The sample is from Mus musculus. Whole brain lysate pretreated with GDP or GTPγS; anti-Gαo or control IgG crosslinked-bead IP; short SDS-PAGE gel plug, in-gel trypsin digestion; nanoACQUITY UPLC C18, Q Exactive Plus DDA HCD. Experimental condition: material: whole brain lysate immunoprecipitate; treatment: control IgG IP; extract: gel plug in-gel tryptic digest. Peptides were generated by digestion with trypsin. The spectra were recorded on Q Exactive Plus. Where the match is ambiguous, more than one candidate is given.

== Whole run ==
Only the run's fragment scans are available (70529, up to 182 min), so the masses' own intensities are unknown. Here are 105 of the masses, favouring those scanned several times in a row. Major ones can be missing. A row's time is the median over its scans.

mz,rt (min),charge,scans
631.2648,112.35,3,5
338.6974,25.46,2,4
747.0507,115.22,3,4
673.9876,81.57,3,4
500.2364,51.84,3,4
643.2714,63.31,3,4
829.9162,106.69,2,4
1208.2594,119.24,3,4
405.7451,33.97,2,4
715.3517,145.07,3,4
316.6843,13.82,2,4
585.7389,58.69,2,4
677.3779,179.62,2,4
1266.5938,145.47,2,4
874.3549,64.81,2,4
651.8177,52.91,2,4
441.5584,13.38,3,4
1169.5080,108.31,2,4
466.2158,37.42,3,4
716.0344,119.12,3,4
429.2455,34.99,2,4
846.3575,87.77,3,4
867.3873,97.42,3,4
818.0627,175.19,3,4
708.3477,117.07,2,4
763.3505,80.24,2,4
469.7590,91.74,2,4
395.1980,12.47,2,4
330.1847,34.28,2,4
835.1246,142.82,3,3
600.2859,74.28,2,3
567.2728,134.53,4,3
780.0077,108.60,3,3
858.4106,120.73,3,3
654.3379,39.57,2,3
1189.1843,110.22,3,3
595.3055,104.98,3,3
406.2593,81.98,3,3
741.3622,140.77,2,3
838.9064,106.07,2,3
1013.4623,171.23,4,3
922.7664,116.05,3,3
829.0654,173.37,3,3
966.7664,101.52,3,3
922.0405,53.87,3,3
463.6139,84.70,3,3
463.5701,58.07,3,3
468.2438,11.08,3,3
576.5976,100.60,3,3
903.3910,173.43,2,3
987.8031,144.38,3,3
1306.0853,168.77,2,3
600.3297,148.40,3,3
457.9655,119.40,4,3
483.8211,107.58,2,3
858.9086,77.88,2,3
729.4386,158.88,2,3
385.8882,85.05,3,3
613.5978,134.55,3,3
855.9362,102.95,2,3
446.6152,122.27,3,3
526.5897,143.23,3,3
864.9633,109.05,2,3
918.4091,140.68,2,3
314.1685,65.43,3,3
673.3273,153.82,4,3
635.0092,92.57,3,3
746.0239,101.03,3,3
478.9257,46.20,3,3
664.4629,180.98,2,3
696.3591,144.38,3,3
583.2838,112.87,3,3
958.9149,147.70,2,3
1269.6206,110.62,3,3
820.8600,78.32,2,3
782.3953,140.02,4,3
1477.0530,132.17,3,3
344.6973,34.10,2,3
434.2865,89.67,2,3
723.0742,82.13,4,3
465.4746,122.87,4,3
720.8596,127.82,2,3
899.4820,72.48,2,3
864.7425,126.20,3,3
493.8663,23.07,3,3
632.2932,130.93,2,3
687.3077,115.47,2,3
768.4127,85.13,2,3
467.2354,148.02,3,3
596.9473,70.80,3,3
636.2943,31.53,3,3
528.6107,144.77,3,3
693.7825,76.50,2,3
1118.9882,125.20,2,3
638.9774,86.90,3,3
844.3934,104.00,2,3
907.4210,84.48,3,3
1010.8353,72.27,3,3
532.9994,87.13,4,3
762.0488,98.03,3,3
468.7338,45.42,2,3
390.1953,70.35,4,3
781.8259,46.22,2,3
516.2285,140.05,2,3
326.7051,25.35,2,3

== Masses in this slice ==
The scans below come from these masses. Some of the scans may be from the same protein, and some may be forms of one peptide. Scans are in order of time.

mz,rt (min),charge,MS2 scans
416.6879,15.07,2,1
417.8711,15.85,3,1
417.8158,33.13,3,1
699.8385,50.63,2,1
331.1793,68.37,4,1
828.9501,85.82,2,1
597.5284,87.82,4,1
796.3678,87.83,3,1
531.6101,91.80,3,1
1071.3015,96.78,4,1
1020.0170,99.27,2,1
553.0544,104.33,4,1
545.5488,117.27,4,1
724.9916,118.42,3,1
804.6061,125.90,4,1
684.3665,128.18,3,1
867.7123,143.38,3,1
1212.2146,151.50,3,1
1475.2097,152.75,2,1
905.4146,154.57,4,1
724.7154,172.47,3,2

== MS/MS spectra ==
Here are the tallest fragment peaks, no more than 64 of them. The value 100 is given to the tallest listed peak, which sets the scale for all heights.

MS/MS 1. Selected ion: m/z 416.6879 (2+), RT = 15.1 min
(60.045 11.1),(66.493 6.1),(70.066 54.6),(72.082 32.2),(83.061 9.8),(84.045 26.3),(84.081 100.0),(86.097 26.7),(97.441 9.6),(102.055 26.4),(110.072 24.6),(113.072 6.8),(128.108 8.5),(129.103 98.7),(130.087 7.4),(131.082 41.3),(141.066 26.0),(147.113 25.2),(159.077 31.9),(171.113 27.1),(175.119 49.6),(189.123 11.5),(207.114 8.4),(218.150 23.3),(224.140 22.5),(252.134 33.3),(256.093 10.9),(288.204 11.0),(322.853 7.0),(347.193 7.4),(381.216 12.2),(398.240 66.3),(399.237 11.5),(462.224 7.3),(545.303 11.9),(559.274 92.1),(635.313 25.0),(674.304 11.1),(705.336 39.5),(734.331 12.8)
Assignments:
147.113: y1
218.150: y2
347.193: y3
462.224: y4
559.274: y5
674.304: y6
159.077: b2
129.103: y1-H2O
130.087: y1-NH3
141.066: b2-H2O
256.093: b3-H2O
131.082: a2
60.045: imm S
70.066: imm P
84.045: imm E-H2O
84.081: imm K-NH3
102.055: imm E
Best match: ASDPDEAK [0.99]
Protein: Protein flightless-1 homolog (Flii, Q9JJ28)

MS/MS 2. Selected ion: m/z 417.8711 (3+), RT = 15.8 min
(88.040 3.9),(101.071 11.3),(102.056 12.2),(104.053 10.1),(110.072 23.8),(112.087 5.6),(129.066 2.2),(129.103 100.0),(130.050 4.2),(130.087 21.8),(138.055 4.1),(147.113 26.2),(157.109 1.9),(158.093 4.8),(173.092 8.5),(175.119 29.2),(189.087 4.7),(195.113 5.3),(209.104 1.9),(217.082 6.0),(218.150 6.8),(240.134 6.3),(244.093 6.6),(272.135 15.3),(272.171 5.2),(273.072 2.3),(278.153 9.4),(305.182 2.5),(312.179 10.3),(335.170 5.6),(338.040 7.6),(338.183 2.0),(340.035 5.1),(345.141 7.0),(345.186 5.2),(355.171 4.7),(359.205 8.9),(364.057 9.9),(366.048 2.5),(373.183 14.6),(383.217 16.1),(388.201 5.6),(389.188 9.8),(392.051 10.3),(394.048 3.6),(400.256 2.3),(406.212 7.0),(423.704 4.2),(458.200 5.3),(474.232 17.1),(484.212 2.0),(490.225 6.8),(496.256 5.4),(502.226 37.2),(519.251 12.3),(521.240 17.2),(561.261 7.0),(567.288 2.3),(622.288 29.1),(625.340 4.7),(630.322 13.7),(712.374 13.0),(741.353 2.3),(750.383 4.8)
Assignments:
147.113: y1
278.153: y2
406.212: y3
521.240: y4
622.288: y5
750.383: y6
272.135: b2
373.183: b3
502.226: b4
630.322: b5
423.704: b7²⁺
129.103: y1-H2O
130.087: y1-NH3
388.201: y3-H2O
389.188: y3-NH3
355.171: b3-H2O
484.212: b4-H2O
345.186: a3
474.232: a4
345.141: internal TDQ
88.040: imm D
101.071: imm Q
102.056: imm E
104.053: imm M
112.087: imm R-NH3
Best match: RDTEKTDQMK [0.99]
Protein: Protein flightless-1 homolog (Flii, Q9JJ28)

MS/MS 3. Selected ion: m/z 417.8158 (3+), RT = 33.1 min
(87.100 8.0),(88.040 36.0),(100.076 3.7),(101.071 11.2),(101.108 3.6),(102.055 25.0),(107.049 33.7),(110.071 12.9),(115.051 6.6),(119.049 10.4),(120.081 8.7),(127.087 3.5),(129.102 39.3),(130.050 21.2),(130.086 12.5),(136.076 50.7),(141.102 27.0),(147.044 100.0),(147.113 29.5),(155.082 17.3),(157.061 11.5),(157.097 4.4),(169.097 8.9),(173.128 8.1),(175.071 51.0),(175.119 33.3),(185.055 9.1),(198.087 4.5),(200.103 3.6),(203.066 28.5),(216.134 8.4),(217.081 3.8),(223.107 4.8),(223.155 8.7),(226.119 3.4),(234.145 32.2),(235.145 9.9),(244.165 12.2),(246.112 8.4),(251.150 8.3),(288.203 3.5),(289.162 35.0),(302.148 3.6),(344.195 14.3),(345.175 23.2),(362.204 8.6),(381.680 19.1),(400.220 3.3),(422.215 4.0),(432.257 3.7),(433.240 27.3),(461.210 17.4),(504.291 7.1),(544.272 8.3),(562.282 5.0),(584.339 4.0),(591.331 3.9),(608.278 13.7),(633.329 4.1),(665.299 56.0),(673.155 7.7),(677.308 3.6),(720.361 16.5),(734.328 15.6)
Assignments: no ion series assigned
Best match: no peptide assigned

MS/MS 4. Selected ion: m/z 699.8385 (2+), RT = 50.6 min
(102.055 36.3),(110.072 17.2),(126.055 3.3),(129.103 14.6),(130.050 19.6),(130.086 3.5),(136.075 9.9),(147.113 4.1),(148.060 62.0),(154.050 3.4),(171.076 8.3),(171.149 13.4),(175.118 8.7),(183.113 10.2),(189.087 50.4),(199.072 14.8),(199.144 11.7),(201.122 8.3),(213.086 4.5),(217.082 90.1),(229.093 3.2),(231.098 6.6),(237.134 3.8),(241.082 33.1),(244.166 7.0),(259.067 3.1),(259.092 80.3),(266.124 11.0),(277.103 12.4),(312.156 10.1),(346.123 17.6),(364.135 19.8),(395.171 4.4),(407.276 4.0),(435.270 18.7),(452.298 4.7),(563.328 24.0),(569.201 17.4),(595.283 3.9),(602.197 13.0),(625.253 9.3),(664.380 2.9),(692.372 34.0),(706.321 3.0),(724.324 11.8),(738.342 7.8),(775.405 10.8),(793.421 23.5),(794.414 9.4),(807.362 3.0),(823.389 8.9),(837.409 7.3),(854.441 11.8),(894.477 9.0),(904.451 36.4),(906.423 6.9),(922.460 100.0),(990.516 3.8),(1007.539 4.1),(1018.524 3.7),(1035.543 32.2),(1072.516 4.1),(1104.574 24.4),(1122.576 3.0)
Assignments:
148.060: y1
277.103: y2
364.135: y3
199.144: b2
435.270: b4
563.328: b5
692.372: b6
793.421: b7
922.460: b8
1035.543: b9
1122.576: b10
130.050: y1-H2O
259.092: y2-H2O
346.123: y3-H2O
775.405: b7-H2O
904.451: b8-H2O
1018.524: b9-NH3
1104.574: b10-H2O
171.149: a2
407.276: a4
664.380: a6
183.113: internal IS-H2O
189.087: internal SE-CO
199.072: internal SE-H2O
201.122: internal IS
213.086: internal ET-H2O
217.082: internal SE
231.098: internal ET
237.134: internal VH
266.124: internal HQ
102.055: imm E
110.072: imm H
Best match: VVVHQETEISEE [0.99]
Protein: Protein 4.1 (Epb41, P48193)

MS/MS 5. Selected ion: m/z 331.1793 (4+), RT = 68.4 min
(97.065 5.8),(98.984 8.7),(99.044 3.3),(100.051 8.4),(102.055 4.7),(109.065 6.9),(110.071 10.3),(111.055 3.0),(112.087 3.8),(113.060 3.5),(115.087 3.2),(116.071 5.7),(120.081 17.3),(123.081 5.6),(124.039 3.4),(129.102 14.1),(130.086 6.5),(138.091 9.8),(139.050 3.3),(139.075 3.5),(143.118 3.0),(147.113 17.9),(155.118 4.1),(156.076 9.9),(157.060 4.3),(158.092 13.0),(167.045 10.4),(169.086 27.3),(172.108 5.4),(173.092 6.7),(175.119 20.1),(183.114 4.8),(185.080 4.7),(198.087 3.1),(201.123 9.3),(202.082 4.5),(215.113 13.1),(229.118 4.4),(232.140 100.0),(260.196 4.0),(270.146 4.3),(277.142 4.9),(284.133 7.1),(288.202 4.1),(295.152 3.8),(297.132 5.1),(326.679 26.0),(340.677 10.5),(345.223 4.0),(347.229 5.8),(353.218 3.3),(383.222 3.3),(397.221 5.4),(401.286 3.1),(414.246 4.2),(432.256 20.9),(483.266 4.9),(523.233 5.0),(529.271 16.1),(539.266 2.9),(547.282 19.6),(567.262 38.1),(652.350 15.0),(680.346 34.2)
Assignments:
175.119: y1
680.346: y5
340.677: y5²⁺
397.221: y6²⁺
529.271: b4
158.092: y1-NH3
539.266: y8-NH3²⁺
326.679: parent-H2O⁴⁺
102.055: imm E
112.087: imm R-NH3
Best match: KVDWLTEKM[Oxidation]R [0.80]
Protein: Eukaryotic initiation factor 4A-III (Eif4a3, Q91VC3), if the peptide is right

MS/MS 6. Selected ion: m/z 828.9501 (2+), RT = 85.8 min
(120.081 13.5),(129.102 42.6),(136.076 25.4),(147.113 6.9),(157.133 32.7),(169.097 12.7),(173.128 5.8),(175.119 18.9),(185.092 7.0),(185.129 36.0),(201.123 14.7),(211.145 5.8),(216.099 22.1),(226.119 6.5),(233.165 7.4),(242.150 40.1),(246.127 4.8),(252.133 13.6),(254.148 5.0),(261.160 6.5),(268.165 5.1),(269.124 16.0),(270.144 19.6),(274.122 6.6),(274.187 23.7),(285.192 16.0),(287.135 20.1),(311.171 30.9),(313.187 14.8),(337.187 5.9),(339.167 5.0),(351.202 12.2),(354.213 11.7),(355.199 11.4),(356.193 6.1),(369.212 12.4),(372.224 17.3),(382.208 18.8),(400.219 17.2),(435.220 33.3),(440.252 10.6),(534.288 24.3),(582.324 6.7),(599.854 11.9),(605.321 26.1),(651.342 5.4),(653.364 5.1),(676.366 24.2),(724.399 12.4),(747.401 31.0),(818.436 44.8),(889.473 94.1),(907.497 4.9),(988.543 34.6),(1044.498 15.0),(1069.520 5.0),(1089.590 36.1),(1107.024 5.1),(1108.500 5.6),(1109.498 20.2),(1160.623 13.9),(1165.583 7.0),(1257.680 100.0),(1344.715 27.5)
Assignments:
147.113: y1
435.220: y5
534.288: y6
605.321: y7
676.366: y8
747.401: y9
818.436: y10
889.473: y11
988.543: y12
1089.590: y13
1160.623: y14
1257.680: y15
1344.715: y16
185.129: b2
242.150: b3
313.187: b4
400.219: b5
129.102: y1-H2O
382.208: b5-H2O
651.342: b8-H2O
157.133: a2
285.192: a4
372.224: a5
169.097: internal PA
173.128: internal TV-CO
185.092: internal SP
201.123: internal TV
216.099: internal GAS
252.133: internal PAT-H2O
270.144: internal PAT
287.135: internal AGAS
369.212: internal PATV
440.252: internal PATVA
Best match: LAGASPATVAAAAAVGSGSK [0.99]
Protein: Protein flightless-1 homolog (Flii, Q9JJ28)

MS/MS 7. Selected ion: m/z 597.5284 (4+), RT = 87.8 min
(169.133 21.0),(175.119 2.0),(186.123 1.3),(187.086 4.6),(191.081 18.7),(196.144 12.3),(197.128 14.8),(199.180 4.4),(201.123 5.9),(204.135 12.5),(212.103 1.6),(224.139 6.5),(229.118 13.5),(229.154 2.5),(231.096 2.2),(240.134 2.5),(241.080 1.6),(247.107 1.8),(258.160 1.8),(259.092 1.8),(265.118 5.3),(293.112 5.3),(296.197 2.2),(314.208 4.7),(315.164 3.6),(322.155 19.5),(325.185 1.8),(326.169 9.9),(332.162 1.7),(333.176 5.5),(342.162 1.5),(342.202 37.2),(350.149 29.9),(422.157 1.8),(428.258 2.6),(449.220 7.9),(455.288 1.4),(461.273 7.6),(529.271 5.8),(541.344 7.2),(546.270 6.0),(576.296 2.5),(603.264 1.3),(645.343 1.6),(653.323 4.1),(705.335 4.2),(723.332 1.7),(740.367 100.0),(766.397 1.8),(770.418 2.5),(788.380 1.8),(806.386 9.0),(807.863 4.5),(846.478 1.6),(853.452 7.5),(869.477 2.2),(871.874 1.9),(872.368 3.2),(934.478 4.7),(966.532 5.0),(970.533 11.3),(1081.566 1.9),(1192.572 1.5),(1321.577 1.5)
Assignments:
204.135: y2
333.176: y3
461.273: y4
576.296: y5
705.335: y6
806.386: y7
934.478: y8
1192.572: y10
871.874: y14²⁺
350.149: b2
449.220: b3
546.270: b4
645.343: b5
186.123: y2-H2O
315.164: y3-H2O
788.380: y7-H2O
322.155: a2
296.197: internal VPV
326.169: internal PVE
422.157: internal EYE
872.368: y14²⁺ iso1
Best match: YWVPVEYEEEEKTEDKEGK [0.99]
Protein: Protein flightless-1 homolog (Flii, Q9JJ28)

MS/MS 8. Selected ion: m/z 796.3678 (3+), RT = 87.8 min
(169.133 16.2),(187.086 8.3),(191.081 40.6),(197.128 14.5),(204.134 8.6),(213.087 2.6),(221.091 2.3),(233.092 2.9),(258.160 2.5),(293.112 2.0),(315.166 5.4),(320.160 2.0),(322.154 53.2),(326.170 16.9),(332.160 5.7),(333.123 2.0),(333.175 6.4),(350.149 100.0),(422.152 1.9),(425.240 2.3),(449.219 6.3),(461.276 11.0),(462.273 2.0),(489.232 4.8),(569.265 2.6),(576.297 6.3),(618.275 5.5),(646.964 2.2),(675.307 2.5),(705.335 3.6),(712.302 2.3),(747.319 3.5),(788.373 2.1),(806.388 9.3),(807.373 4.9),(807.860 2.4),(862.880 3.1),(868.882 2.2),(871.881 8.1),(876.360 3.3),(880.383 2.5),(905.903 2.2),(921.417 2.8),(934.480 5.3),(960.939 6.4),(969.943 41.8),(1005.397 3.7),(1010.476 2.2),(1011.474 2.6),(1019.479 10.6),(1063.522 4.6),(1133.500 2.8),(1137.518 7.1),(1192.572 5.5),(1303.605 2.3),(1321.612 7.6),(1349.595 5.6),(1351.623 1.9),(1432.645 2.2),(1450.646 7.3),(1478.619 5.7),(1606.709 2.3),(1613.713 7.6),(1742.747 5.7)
The same neutral mass as scan 7, in a different charge state and at about the same time. Shared peaks include that scan's y3, y4, y5, y6, y7, y8, y10 and y14²⁺.
Assignments:
204.134: y2
333.175: y3
461.276: y4
576.297: y5
705.335: y6
806.388: y7
934.480: y8
1063.522: y9
1192.572: y10
1321.612: y11
1450.646: y12
1613.713: y13
807.373: y13²⁺
1742.747: y14
871.881: y14²⁺
921.417: y15²⁺
969.943: y16²⁺
646.964: y16³⁺
1019.479: y17²⁺
350.149: b2
449.219: b3
315.166: y3-H2O
788.373: y7-H2O
1303.605: y11-H2O
1432.645: y12-H2O
862.880: y14-H2O²⁺
960.939: y16-H2O²⁺
1010.476: y17-H2O²⁺
322.154: a2
169.133: internal VP-CO
197.128: internal VP
293.112: internal EY
326.170: internal PVE
422.152: internal EYE
425.240: internal VPVE
489.232: internal PVEY
618.275: internal PVEYE
747.319: internal PVEYEE
Best match: YWVPVEYEEEEKTEDKEGK [0.99]
Protein: Protein flightless-1 homolog (Flii, Q9JJ28)

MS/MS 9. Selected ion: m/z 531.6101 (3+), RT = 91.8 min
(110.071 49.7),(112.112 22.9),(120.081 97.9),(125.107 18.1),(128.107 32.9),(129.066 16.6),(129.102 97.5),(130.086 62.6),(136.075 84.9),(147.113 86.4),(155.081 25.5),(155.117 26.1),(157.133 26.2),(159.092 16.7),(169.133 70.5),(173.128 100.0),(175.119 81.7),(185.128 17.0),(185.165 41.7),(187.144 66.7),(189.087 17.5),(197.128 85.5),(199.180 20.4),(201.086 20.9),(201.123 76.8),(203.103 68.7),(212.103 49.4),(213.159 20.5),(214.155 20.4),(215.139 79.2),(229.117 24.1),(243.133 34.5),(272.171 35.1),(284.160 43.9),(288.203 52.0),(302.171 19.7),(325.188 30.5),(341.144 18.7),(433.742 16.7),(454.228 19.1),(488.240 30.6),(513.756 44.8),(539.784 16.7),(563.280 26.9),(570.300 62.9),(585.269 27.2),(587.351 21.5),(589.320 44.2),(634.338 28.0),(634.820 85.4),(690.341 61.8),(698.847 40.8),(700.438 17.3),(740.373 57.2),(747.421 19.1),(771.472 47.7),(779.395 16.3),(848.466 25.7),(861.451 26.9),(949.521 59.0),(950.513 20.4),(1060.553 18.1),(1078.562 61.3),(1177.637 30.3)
Assignments:
175.119: y1
272.171: y2
433.742: y7²⁺
513.756: y8²⁺
570.300: y9²⁺
634.820: y10²⁺
698.847: y11²⁺
197.128: b2
325.188: b3
454.228: b4
690.341: y11-NH3²⁺
112.112: a1
169.133: a2
110.071: imm H
Best match: [Delta:H(2)C(2)]-LGQELC[Carbamidomethyl]GMLHRPR [0.80]
Protein: Protein flightless-1 homolog (Flii, Q9JJ28), if the peptide is right

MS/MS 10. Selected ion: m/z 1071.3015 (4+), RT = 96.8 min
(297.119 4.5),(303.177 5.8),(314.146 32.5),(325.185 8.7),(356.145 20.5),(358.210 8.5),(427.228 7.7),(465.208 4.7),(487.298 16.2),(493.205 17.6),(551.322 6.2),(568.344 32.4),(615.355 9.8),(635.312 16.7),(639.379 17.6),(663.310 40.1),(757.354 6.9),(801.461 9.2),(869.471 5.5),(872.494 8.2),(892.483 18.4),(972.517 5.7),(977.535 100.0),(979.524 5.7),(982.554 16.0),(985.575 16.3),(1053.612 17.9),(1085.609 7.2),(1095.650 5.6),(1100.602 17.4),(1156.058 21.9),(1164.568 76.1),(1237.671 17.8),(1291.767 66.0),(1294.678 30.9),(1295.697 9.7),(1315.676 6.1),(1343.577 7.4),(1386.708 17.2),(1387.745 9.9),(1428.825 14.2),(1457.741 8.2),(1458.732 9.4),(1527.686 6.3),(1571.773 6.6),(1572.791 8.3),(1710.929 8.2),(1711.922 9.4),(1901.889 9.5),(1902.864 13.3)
Assignments:
358.210: y4
568.344: y6
639.379: y7
427.228: b4
869.471: b8
982.554: b9
551.322: y6-NH3
Best match: LANQLLTDLVDDN[Deamidated]YFYLFDLKAFFTSKALNM[Oxidation]AIPGGPK with an M+1 precursor [0.30]; alternatively LANQLLTDLVDDNYFYLFDLKAFFTSKALN[Deamidated]M[Oxidation]AIPGGPK with an M+1 precursor [0.20]; alternatively LANQLLTDLVDDNYFYLFDLKAFFTSKALNM[Oxidation]AIPGGPK with an M+2 precursor [0.10]
Protein: Pre-mRNA-processing-splicing factor 8 (Prpf8, Q99PV0), if the peptide is right

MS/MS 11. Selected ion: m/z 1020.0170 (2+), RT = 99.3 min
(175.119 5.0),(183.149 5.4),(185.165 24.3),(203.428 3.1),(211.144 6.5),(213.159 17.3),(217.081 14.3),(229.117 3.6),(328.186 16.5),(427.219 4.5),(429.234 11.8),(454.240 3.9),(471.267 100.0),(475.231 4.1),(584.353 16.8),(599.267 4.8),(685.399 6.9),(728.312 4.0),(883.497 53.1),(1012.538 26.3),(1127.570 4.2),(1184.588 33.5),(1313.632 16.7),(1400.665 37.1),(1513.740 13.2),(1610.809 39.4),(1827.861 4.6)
Assignments:
175.119: y1
471.267: y4
584.353: y5
685.399: y6
883.497: y8
1012.538: y9
1127.570: y10
1184.588: y11
1313.632: y12
1400.665: y13
1513.740: y14
1610.809: y15
213.159: b2
328.186: b3
429.234: b4
454.240: y4-NH3
185.165: a2
183.149: internal PL-CO
211.144: internal PL
217.081: internal DT
229.117: internal LD
427.219: internal LDTP
599.267: internal PLSEGD
Best match: VLDTPLSEGDEPTTLPAQR [0.99]
Protein: Spectrin beta chain (Sptb, Q3UGX2)

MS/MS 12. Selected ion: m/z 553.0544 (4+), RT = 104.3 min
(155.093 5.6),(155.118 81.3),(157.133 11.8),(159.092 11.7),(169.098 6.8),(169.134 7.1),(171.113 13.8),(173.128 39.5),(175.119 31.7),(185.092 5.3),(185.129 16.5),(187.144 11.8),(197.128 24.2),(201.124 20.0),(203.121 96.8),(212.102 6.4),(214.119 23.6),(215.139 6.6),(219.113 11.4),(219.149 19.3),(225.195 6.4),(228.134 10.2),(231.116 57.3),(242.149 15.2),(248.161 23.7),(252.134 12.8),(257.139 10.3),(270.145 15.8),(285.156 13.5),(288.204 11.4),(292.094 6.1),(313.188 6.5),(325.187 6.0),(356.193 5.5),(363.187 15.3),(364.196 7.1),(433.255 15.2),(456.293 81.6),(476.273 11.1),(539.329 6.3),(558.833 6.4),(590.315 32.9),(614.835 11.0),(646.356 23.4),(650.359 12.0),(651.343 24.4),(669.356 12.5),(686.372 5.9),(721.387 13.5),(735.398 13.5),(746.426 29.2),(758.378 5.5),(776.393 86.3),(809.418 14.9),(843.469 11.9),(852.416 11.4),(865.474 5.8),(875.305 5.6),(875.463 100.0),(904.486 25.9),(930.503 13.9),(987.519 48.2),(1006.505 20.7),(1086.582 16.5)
Compared with scan 6, the neutral mass is about 552.30 Da heavier. Shared peaks include scan 6's b2, b3 and b4. Shifted by that mass: that scan's y5 to 987.519 (y10 here), y6 to 1086.582 (y11 here).
Assignments:
175.119: y1
456.293: y4
843.469: y8
930.503: y9
987.519: y10
1086.582: y11
614.835: y13²⁺
650.359: y14²⁺
721.387: y16²⁺
185.129: b2
242.149: b3
313.188: b4
669.356: b8
651.343: b8-H2O
157.133: a2
214.119: internal AAA
228.134: internal AVG
252.134: internal PAT-H2O
270.145: internal PAT
285.156: internal AAAA
Best match: LAGASPATVAAAAAVGSGSKDPLAR [0.99]
Protein: Protein flightless-1 homolog (Flii, Q9JJ28)
Looks chimeric with: VMVWNLDTK (2+, m/z 553.29): b2 231.116, y2 248.161, y3 363.187, y4 476.273, y5 590.315, y6 776.393, y7 875.463, y8 1006.505

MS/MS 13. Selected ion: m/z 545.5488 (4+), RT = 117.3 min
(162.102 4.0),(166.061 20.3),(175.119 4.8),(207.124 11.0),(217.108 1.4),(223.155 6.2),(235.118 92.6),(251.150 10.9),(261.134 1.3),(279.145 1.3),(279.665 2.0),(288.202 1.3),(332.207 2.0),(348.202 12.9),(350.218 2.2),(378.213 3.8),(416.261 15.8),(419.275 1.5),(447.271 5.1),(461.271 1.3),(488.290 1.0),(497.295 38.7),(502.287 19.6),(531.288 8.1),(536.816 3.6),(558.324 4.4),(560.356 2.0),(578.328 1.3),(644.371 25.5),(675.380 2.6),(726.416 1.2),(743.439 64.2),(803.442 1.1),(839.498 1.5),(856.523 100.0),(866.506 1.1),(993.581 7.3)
Assignments: no ion series assigned
Best match: no peptide assigned

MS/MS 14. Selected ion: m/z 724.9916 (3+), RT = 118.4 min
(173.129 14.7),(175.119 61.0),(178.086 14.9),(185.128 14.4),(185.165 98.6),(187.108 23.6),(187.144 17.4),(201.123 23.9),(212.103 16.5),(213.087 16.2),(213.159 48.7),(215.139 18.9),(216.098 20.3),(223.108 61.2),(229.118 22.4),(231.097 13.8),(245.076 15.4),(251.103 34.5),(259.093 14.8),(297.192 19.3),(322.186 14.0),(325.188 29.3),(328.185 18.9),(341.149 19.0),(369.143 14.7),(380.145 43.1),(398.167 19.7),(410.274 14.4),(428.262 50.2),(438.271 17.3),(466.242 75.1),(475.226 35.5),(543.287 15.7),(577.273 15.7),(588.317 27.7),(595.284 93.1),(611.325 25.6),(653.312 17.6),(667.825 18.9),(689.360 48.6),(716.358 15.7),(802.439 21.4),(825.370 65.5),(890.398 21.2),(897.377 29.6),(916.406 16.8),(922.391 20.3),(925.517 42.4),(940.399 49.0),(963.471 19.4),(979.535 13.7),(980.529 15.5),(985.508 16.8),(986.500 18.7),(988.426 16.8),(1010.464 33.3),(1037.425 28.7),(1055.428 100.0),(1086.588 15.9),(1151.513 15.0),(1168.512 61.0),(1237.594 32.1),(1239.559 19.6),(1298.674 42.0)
Assignments:
175.119: y1
322.186: y2
466.242: y4
595.284: y5
825.370: y7
940.399: y8
1055.428: y9
1168.512: y10
1239.559: y11
213.159: b2
328.185: b3
577.273: y5-H2O
922.391: y8-H2O
1037.425: y9-H2O
916.406: b8-H2O
988.426: b9-NH3
185.165: a2
185.128: internal AL
201.123: internal ID-CO
213.087: internal TE-H2O
216.098: internal NT
229.118: internal ID
231.097: internal TE
245.076: internal DE
259.093: internal EE
Best match: VIDFDENTALDDTEEGSFR [0.99]
Protein: Reticulocalbin-2 (Rcn2, Q8BP92)

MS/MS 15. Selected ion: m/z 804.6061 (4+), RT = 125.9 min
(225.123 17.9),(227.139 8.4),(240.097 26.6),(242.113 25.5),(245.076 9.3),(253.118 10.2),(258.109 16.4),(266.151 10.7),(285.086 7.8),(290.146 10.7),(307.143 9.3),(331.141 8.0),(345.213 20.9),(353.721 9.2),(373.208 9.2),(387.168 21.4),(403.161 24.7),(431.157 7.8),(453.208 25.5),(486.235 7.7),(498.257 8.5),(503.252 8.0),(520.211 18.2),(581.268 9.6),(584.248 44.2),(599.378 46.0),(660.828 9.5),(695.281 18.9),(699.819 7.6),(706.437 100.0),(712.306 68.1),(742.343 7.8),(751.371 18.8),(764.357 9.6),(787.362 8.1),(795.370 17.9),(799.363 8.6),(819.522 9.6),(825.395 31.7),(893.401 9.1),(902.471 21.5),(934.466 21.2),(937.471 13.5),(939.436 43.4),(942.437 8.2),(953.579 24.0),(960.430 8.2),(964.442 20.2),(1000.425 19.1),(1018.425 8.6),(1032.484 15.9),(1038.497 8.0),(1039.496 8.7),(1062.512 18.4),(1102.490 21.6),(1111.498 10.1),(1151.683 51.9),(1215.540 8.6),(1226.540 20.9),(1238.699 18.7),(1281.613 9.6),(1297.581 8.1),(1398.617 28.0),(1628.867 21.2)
Assignments:
290.146: y2
453.208: y3
584.248: y4
712.306: y5
825.395: y6
939.436: y7
1102.490: y8
503.252: b4
795.370: b6
1038.497: b8
695.281: y5-NH3
893.401: y14-H2O²⁺
240.097: b2-NH3
387.168: b3-NH3
486.235: b4-NH3
403.161: internal TWD
431.157: internal WDE
1039.496: b8 iso1
Best match: QQFVEYDKNSDGAVTWDEYNIQMYDR with an M+1 precursor [0.70]; alternatively Q[Deamidated]QFVEYDKNSDGAVTWDEYNIQMYDR [0.10]; alternatively QQFVEYDKN[Deamidated]SDGAVTWDEYNIQMYDR [0.05]
Protein: Reticulocalbin-2 (Rcn2, Q8BP92)

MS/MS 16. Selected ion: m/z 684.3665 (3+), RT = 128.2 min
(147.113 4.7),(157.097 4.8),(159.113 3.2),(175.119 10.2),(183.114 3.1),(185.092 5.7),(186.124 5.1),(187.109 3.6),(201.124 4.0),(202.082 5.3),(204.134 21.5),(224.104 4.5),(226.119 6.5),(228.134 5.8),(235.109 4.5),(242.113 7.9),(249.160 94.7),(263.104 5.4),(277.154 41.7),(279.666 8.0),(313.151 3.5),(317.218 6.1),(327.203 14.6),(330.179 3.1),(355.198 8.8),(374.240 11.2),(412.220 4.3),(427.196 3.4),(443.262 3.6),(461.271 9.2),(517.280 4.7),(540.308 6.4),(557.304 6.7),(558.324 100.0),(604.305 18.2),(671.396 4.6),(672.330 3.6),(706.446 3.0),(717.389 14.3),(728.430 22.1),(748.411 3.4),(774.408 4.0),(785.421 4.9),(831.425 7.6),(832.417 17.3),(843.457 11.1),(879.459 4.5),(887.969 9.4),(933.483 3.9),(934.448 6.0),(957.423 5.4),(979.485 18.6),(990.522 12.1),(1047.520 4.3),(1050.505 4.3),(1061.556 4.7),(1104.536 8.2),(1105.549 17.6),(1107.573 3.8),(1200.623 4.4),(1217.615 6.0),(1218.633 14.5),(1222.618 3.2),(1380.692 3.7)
Assignments:
147.113: y1
204.134: y2
317.218: y3
159.113: y3²⁺
374.240: y4
461.271: y5
558.324: y6
279.666: y6²⁺
728.430: y8
843.457: y9
990.522: y10
1105.549: y11
1218.633: y12
774.408: y15²⁺
831.425: y16²⁺
887.969: y17²⁺
277.154: b2
1061.556: b9
1380.692: b12
186.124: y2-H2O
187.109: y2-NH3
443.262: y5-H2O
540.308: y6-H2O
327.203: y7-H2O²⁺
1200.623: y12-H2O
879.459: y17-NH3²⁺
249.160: a2
157.097: internal PS-CO
185.092: internal PS
202.082: internal NS
224.104: internal PSG-H2O
228.134: internal LN
235.109: internal DF-CO
242.113: internal PSG
263.104: internal DF
330.179: internal SNK
355.198: internal GLPS
412.220: internal PSGIG
Best match: LYLNSNKLDFDGLPSGIGK [0.99]
Protein: Protein flightless-1 homolog (Flii, Q9JJ28)
Looks chimeric with: GTGGVDTAATGSVFDISNLDR (3+, m/z 685.00): y1 175.119, y5 604.305, y6 717.389, y7 832.417, y8 979.485

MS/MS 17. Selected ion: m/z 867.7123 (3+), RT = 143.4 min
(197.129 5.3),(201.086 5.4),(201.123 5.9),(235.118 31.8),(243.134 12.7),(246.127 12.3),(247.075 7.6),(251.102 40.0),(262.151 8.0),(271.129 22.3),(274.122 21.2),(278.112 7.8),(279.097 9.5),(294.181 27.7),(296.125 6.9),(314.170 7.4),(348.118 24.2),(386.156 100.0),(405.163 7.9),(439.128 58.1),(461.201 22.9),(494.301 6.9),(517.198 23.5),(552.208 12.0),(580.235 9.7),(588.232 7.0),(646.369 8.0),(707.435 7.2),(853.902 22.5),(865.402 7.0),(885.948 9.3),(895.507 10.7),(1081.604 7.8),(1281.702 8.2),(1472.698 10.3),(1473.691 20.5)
Assignments:
294.181: y2
494.301: y4
1472.698: y13
853.902: y15²⁺
279.097: b2
439.128: b3
552.208: b4
251.102: a2
405.163: internal C[Carbamidomethyl]LM
580.235: internal PHSEE
Best match: DYC[Carbamidomethyl]LMPDPHSEEGAQDYVSLFK [0.90]
Protein: Nicolin-1 (Nicn1, Q9CQM0)

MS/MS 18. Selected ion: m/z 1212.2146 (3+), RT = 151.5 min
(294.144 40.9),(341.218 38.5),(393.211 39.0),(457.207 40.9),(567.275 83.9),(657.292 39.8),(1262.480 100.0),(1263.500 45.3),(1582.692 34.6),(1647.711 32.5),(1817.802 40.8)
Assignments:
294.144: y2
457.207: y3
657.292: y5
1262.480: y10
1647.711: y28²⁺
341.218: b3
393.211: y3-CH4SO
1582.692: y14-CH4SO
567.275: b5-NH3
1817.802: parent²⁺
Best match: QVINEGEEPENFFWVGIGAQKPYDDDAEYM[Oxidation]K [0.60]
Protein: Protein flightless-1 homolog (Flii, Q9JJ28), if the peptide is right

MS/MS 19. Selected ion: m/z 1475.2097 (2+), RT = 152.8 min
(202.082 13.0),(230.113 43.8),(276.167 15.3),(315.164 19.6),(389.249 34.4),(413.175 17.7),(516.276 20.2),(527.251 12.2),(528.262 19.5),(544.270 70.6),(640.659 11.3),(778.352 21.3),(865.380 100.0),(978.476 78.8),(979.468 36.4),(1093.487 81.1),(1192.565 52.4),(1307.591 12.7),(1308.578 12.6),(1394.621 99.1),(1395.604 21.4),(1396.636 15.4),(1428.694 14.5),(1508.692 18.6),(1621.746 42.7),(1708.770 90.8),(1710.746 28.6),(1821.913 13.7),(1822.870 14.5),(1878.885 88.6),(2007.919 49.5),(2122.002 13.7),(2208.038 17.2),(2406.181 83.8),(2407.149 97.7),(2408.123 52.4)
Assignments:
276.167: y2
389.249: y3
778.352: y6
865.380: y7
978.476: y8
1093.487: y9
1192.565: y10
1307.591: y11
1394.621: y12
1621.746: y14
1708.770: y15
1878.885: y17
2007.919: y18
2208.038: y20
2406.181: y22
230.113: b2
544.270: b5
413.175: b4-H2O
527.251: b5-NH3
516.276: a5
202.082: internal SN
315.164: internal SNL
528.262: internal PTSLE
Best match: TQSNLPTSLEGLSNLSDVDLSC[Carbamidomethyl]NDLTR [0.99]
Protein: Protein flightless-1 homolog (Flii, Q9JJ28)

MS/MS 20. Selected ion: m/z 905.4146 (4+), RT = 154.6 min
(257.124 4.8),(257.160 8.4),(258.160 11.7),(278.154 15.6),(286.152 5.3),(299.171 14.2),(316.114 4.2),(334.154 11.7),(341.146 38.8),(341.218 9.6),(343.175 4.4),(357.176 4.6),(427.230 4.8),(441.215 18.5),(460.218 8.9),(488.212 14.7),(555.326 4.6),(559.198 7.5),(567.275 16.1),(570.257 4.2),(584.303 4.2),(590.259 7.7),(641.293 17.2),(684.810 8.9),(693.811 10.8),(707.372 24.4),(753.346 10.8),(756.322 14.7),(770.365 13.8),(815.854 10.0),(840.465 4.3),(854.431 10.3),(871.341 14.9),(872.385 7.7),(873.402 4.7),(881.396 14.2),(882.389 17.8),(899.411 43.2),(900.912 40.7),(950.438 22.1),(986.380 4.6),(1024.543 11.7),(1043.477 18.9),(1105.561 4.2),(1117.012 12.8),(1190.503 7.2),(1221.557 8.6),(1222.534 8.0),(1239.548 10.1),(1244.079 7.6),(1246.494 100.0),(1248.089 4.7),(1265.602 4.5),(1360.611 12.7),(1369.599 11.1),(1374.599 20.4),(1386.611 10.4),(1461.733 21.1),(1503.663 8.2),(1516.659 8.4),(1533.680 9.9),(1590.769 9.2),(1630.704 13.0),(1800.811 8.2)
Assignments:
278.154: y2
441.215: y3
570.257: y4
641.293: y5
756.322: y6
871.341: y7
986.380: y8
1246.494: y10
1374.599: y11
1630.704: y14
815.854: y14²⁺
872.385: y15²⁺
1800.811: y16
900.912: y16²⁺
950.438: y17²⁺
1043.477: y18²⁺
1117.012: y19²⁺
1360.611: y23²⁺
873.402: y30⁴⁺
341.218: b3
584.303: b5
770.365: b7
899.411: b8
1239.548: b11
1386.611: b12
1533.680: b13
567.275: b5-NH3
753.346: b7-NH3
881.396: b8-H2O
882.389: b8-NH3
1221.557: b11-H2O
1222.534: b11-NH3
1369.599: b12-NH3
1516.659: b13-NH3
257.124: internal GAQ
257.160: internal QK
258.160: internal WV-CO
286.152: internal WV
299.171: internal GIGA
316.114: internal EGE
334.154: internal FW
341.146: internal PEN
343.175: internal WVG
357.176: internal INE
488.212: internal PENF
Best match: QVINEGEEPENFFWVGIGAQKPYDDDAEYMK [0.99]
Protein: Protein flightless-1 homolog (Flii, Q9JJ28)

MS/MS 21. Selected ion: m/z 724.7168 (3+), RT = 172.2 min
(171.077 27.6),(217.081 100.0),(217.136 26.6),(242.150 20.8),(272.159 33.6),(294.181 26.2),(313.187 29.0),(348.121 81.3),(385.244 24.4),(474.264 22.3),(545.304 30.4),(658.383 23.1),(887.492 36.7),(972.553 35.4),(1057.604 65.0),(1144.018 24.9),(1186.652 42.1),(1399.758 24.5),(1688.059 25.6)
Assignments:
294.181: y2
887.492: y7
1057.604: y9
1186.652: y10
1399.758: y13
217.081: b2
348.121: b3
242.150: internal IQ
313.187: internal IQA
Best match: TDMIQALGGVEGILEHTLFK [0.90]
Protein: Pre-mRNA-processing-splicing factor 8 (Prpf8, Q99PV0)

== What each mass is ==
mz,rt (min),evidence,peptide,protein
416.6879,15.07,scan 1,ASDPDEAK,Flii
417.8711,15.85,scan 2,RDTEKTDQMK,Flii
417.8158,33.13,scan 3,unknown,-
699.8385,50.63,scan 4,VVVHQETEISEE,Epb41
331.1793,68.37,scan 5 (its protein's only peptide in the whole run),KVDWLTEKM[Oxidation]R (uncertain),"Eif4a3, if the peptide is right (rests on one peptide)"
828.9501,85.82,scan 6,LAGASPATVAAAAAVGSGSK,Flii
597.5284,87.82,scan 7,YWVPVEYEEEEKTEDKEGK,Flii
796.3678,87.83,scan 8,YWVPVEYEEEEKTEDKEGK,Flii
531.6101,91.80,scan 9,[Delta:H(2)C(2)]-LGQELC[Carbamidomethyl]GMLHRPR (uncertain),"Flii, if the peptide is right"
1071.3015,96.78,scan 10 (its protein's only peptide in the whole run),LANQLLTDLVDDN[Deamidated]YFYLFDLKAFFTSKALNM[Oxidation]AIPGGPK with an M+1 precursor (only a guess),"Prpf8, if the peptide is right (rests on one peptide)"
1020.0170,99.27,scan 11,VLDTPLSEGDEPTTLPAQR,Sptb
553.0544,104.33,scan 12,LAGASPATVAAAAAVGSGSKDPLAR,Flii
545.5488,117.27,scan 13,unknown,-
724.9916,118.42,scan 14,VIDFDENTALDDTEEGSFR,Rcn2
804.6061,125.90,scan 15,QQFVEYDKNSDGAVTWDEYNIQMYDR with an M+1 precursor (uncertain),Rcn2
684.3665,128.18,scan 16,LYLNSNKLDFDGLPSGIGK,Flii
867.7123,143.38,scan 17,DYC[Carbamidomethyl]LMPDPHSEEGAQDYVSLFK,Nicn1
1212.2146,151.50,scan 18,QVINEGEEPENFFWVGIGAQKPYDDDAEYM[Oxidation]K (uncertain),"Flii, if the peptide is right"
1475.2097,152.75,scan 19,TQSNLPTSLEGLSNLSDVDLSC[Carbamidomethyl]NDLTR,Flii
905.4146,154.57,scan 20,QVINEGEEPENFFWVGIGAQKPYDDDAEYMK,Flii
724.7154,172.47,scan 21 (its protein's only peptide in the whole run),TDMIQALGGVEGILEHTLFK,Prpf8 (rests on one peptide)

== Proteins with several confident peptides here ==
- Scans 1, 2, 6, 7, 8, 12, 16, 19 and 20: 8 peptides of Protein flightless-1 homolog (Flii, Q9JJ28). These scans cover residues 211-237, 297-315, 402-426, 865-874, 940-958, 1110-1117 and 1134-1164 of its 1271 residues. Scans 9 and 18 may belong here too.
- Scans 14 and 15: 2 peptides of Reticulocalbin-2 (Rcn2, Q8BP92). These scans cover residues 107-151 of its 320 residues.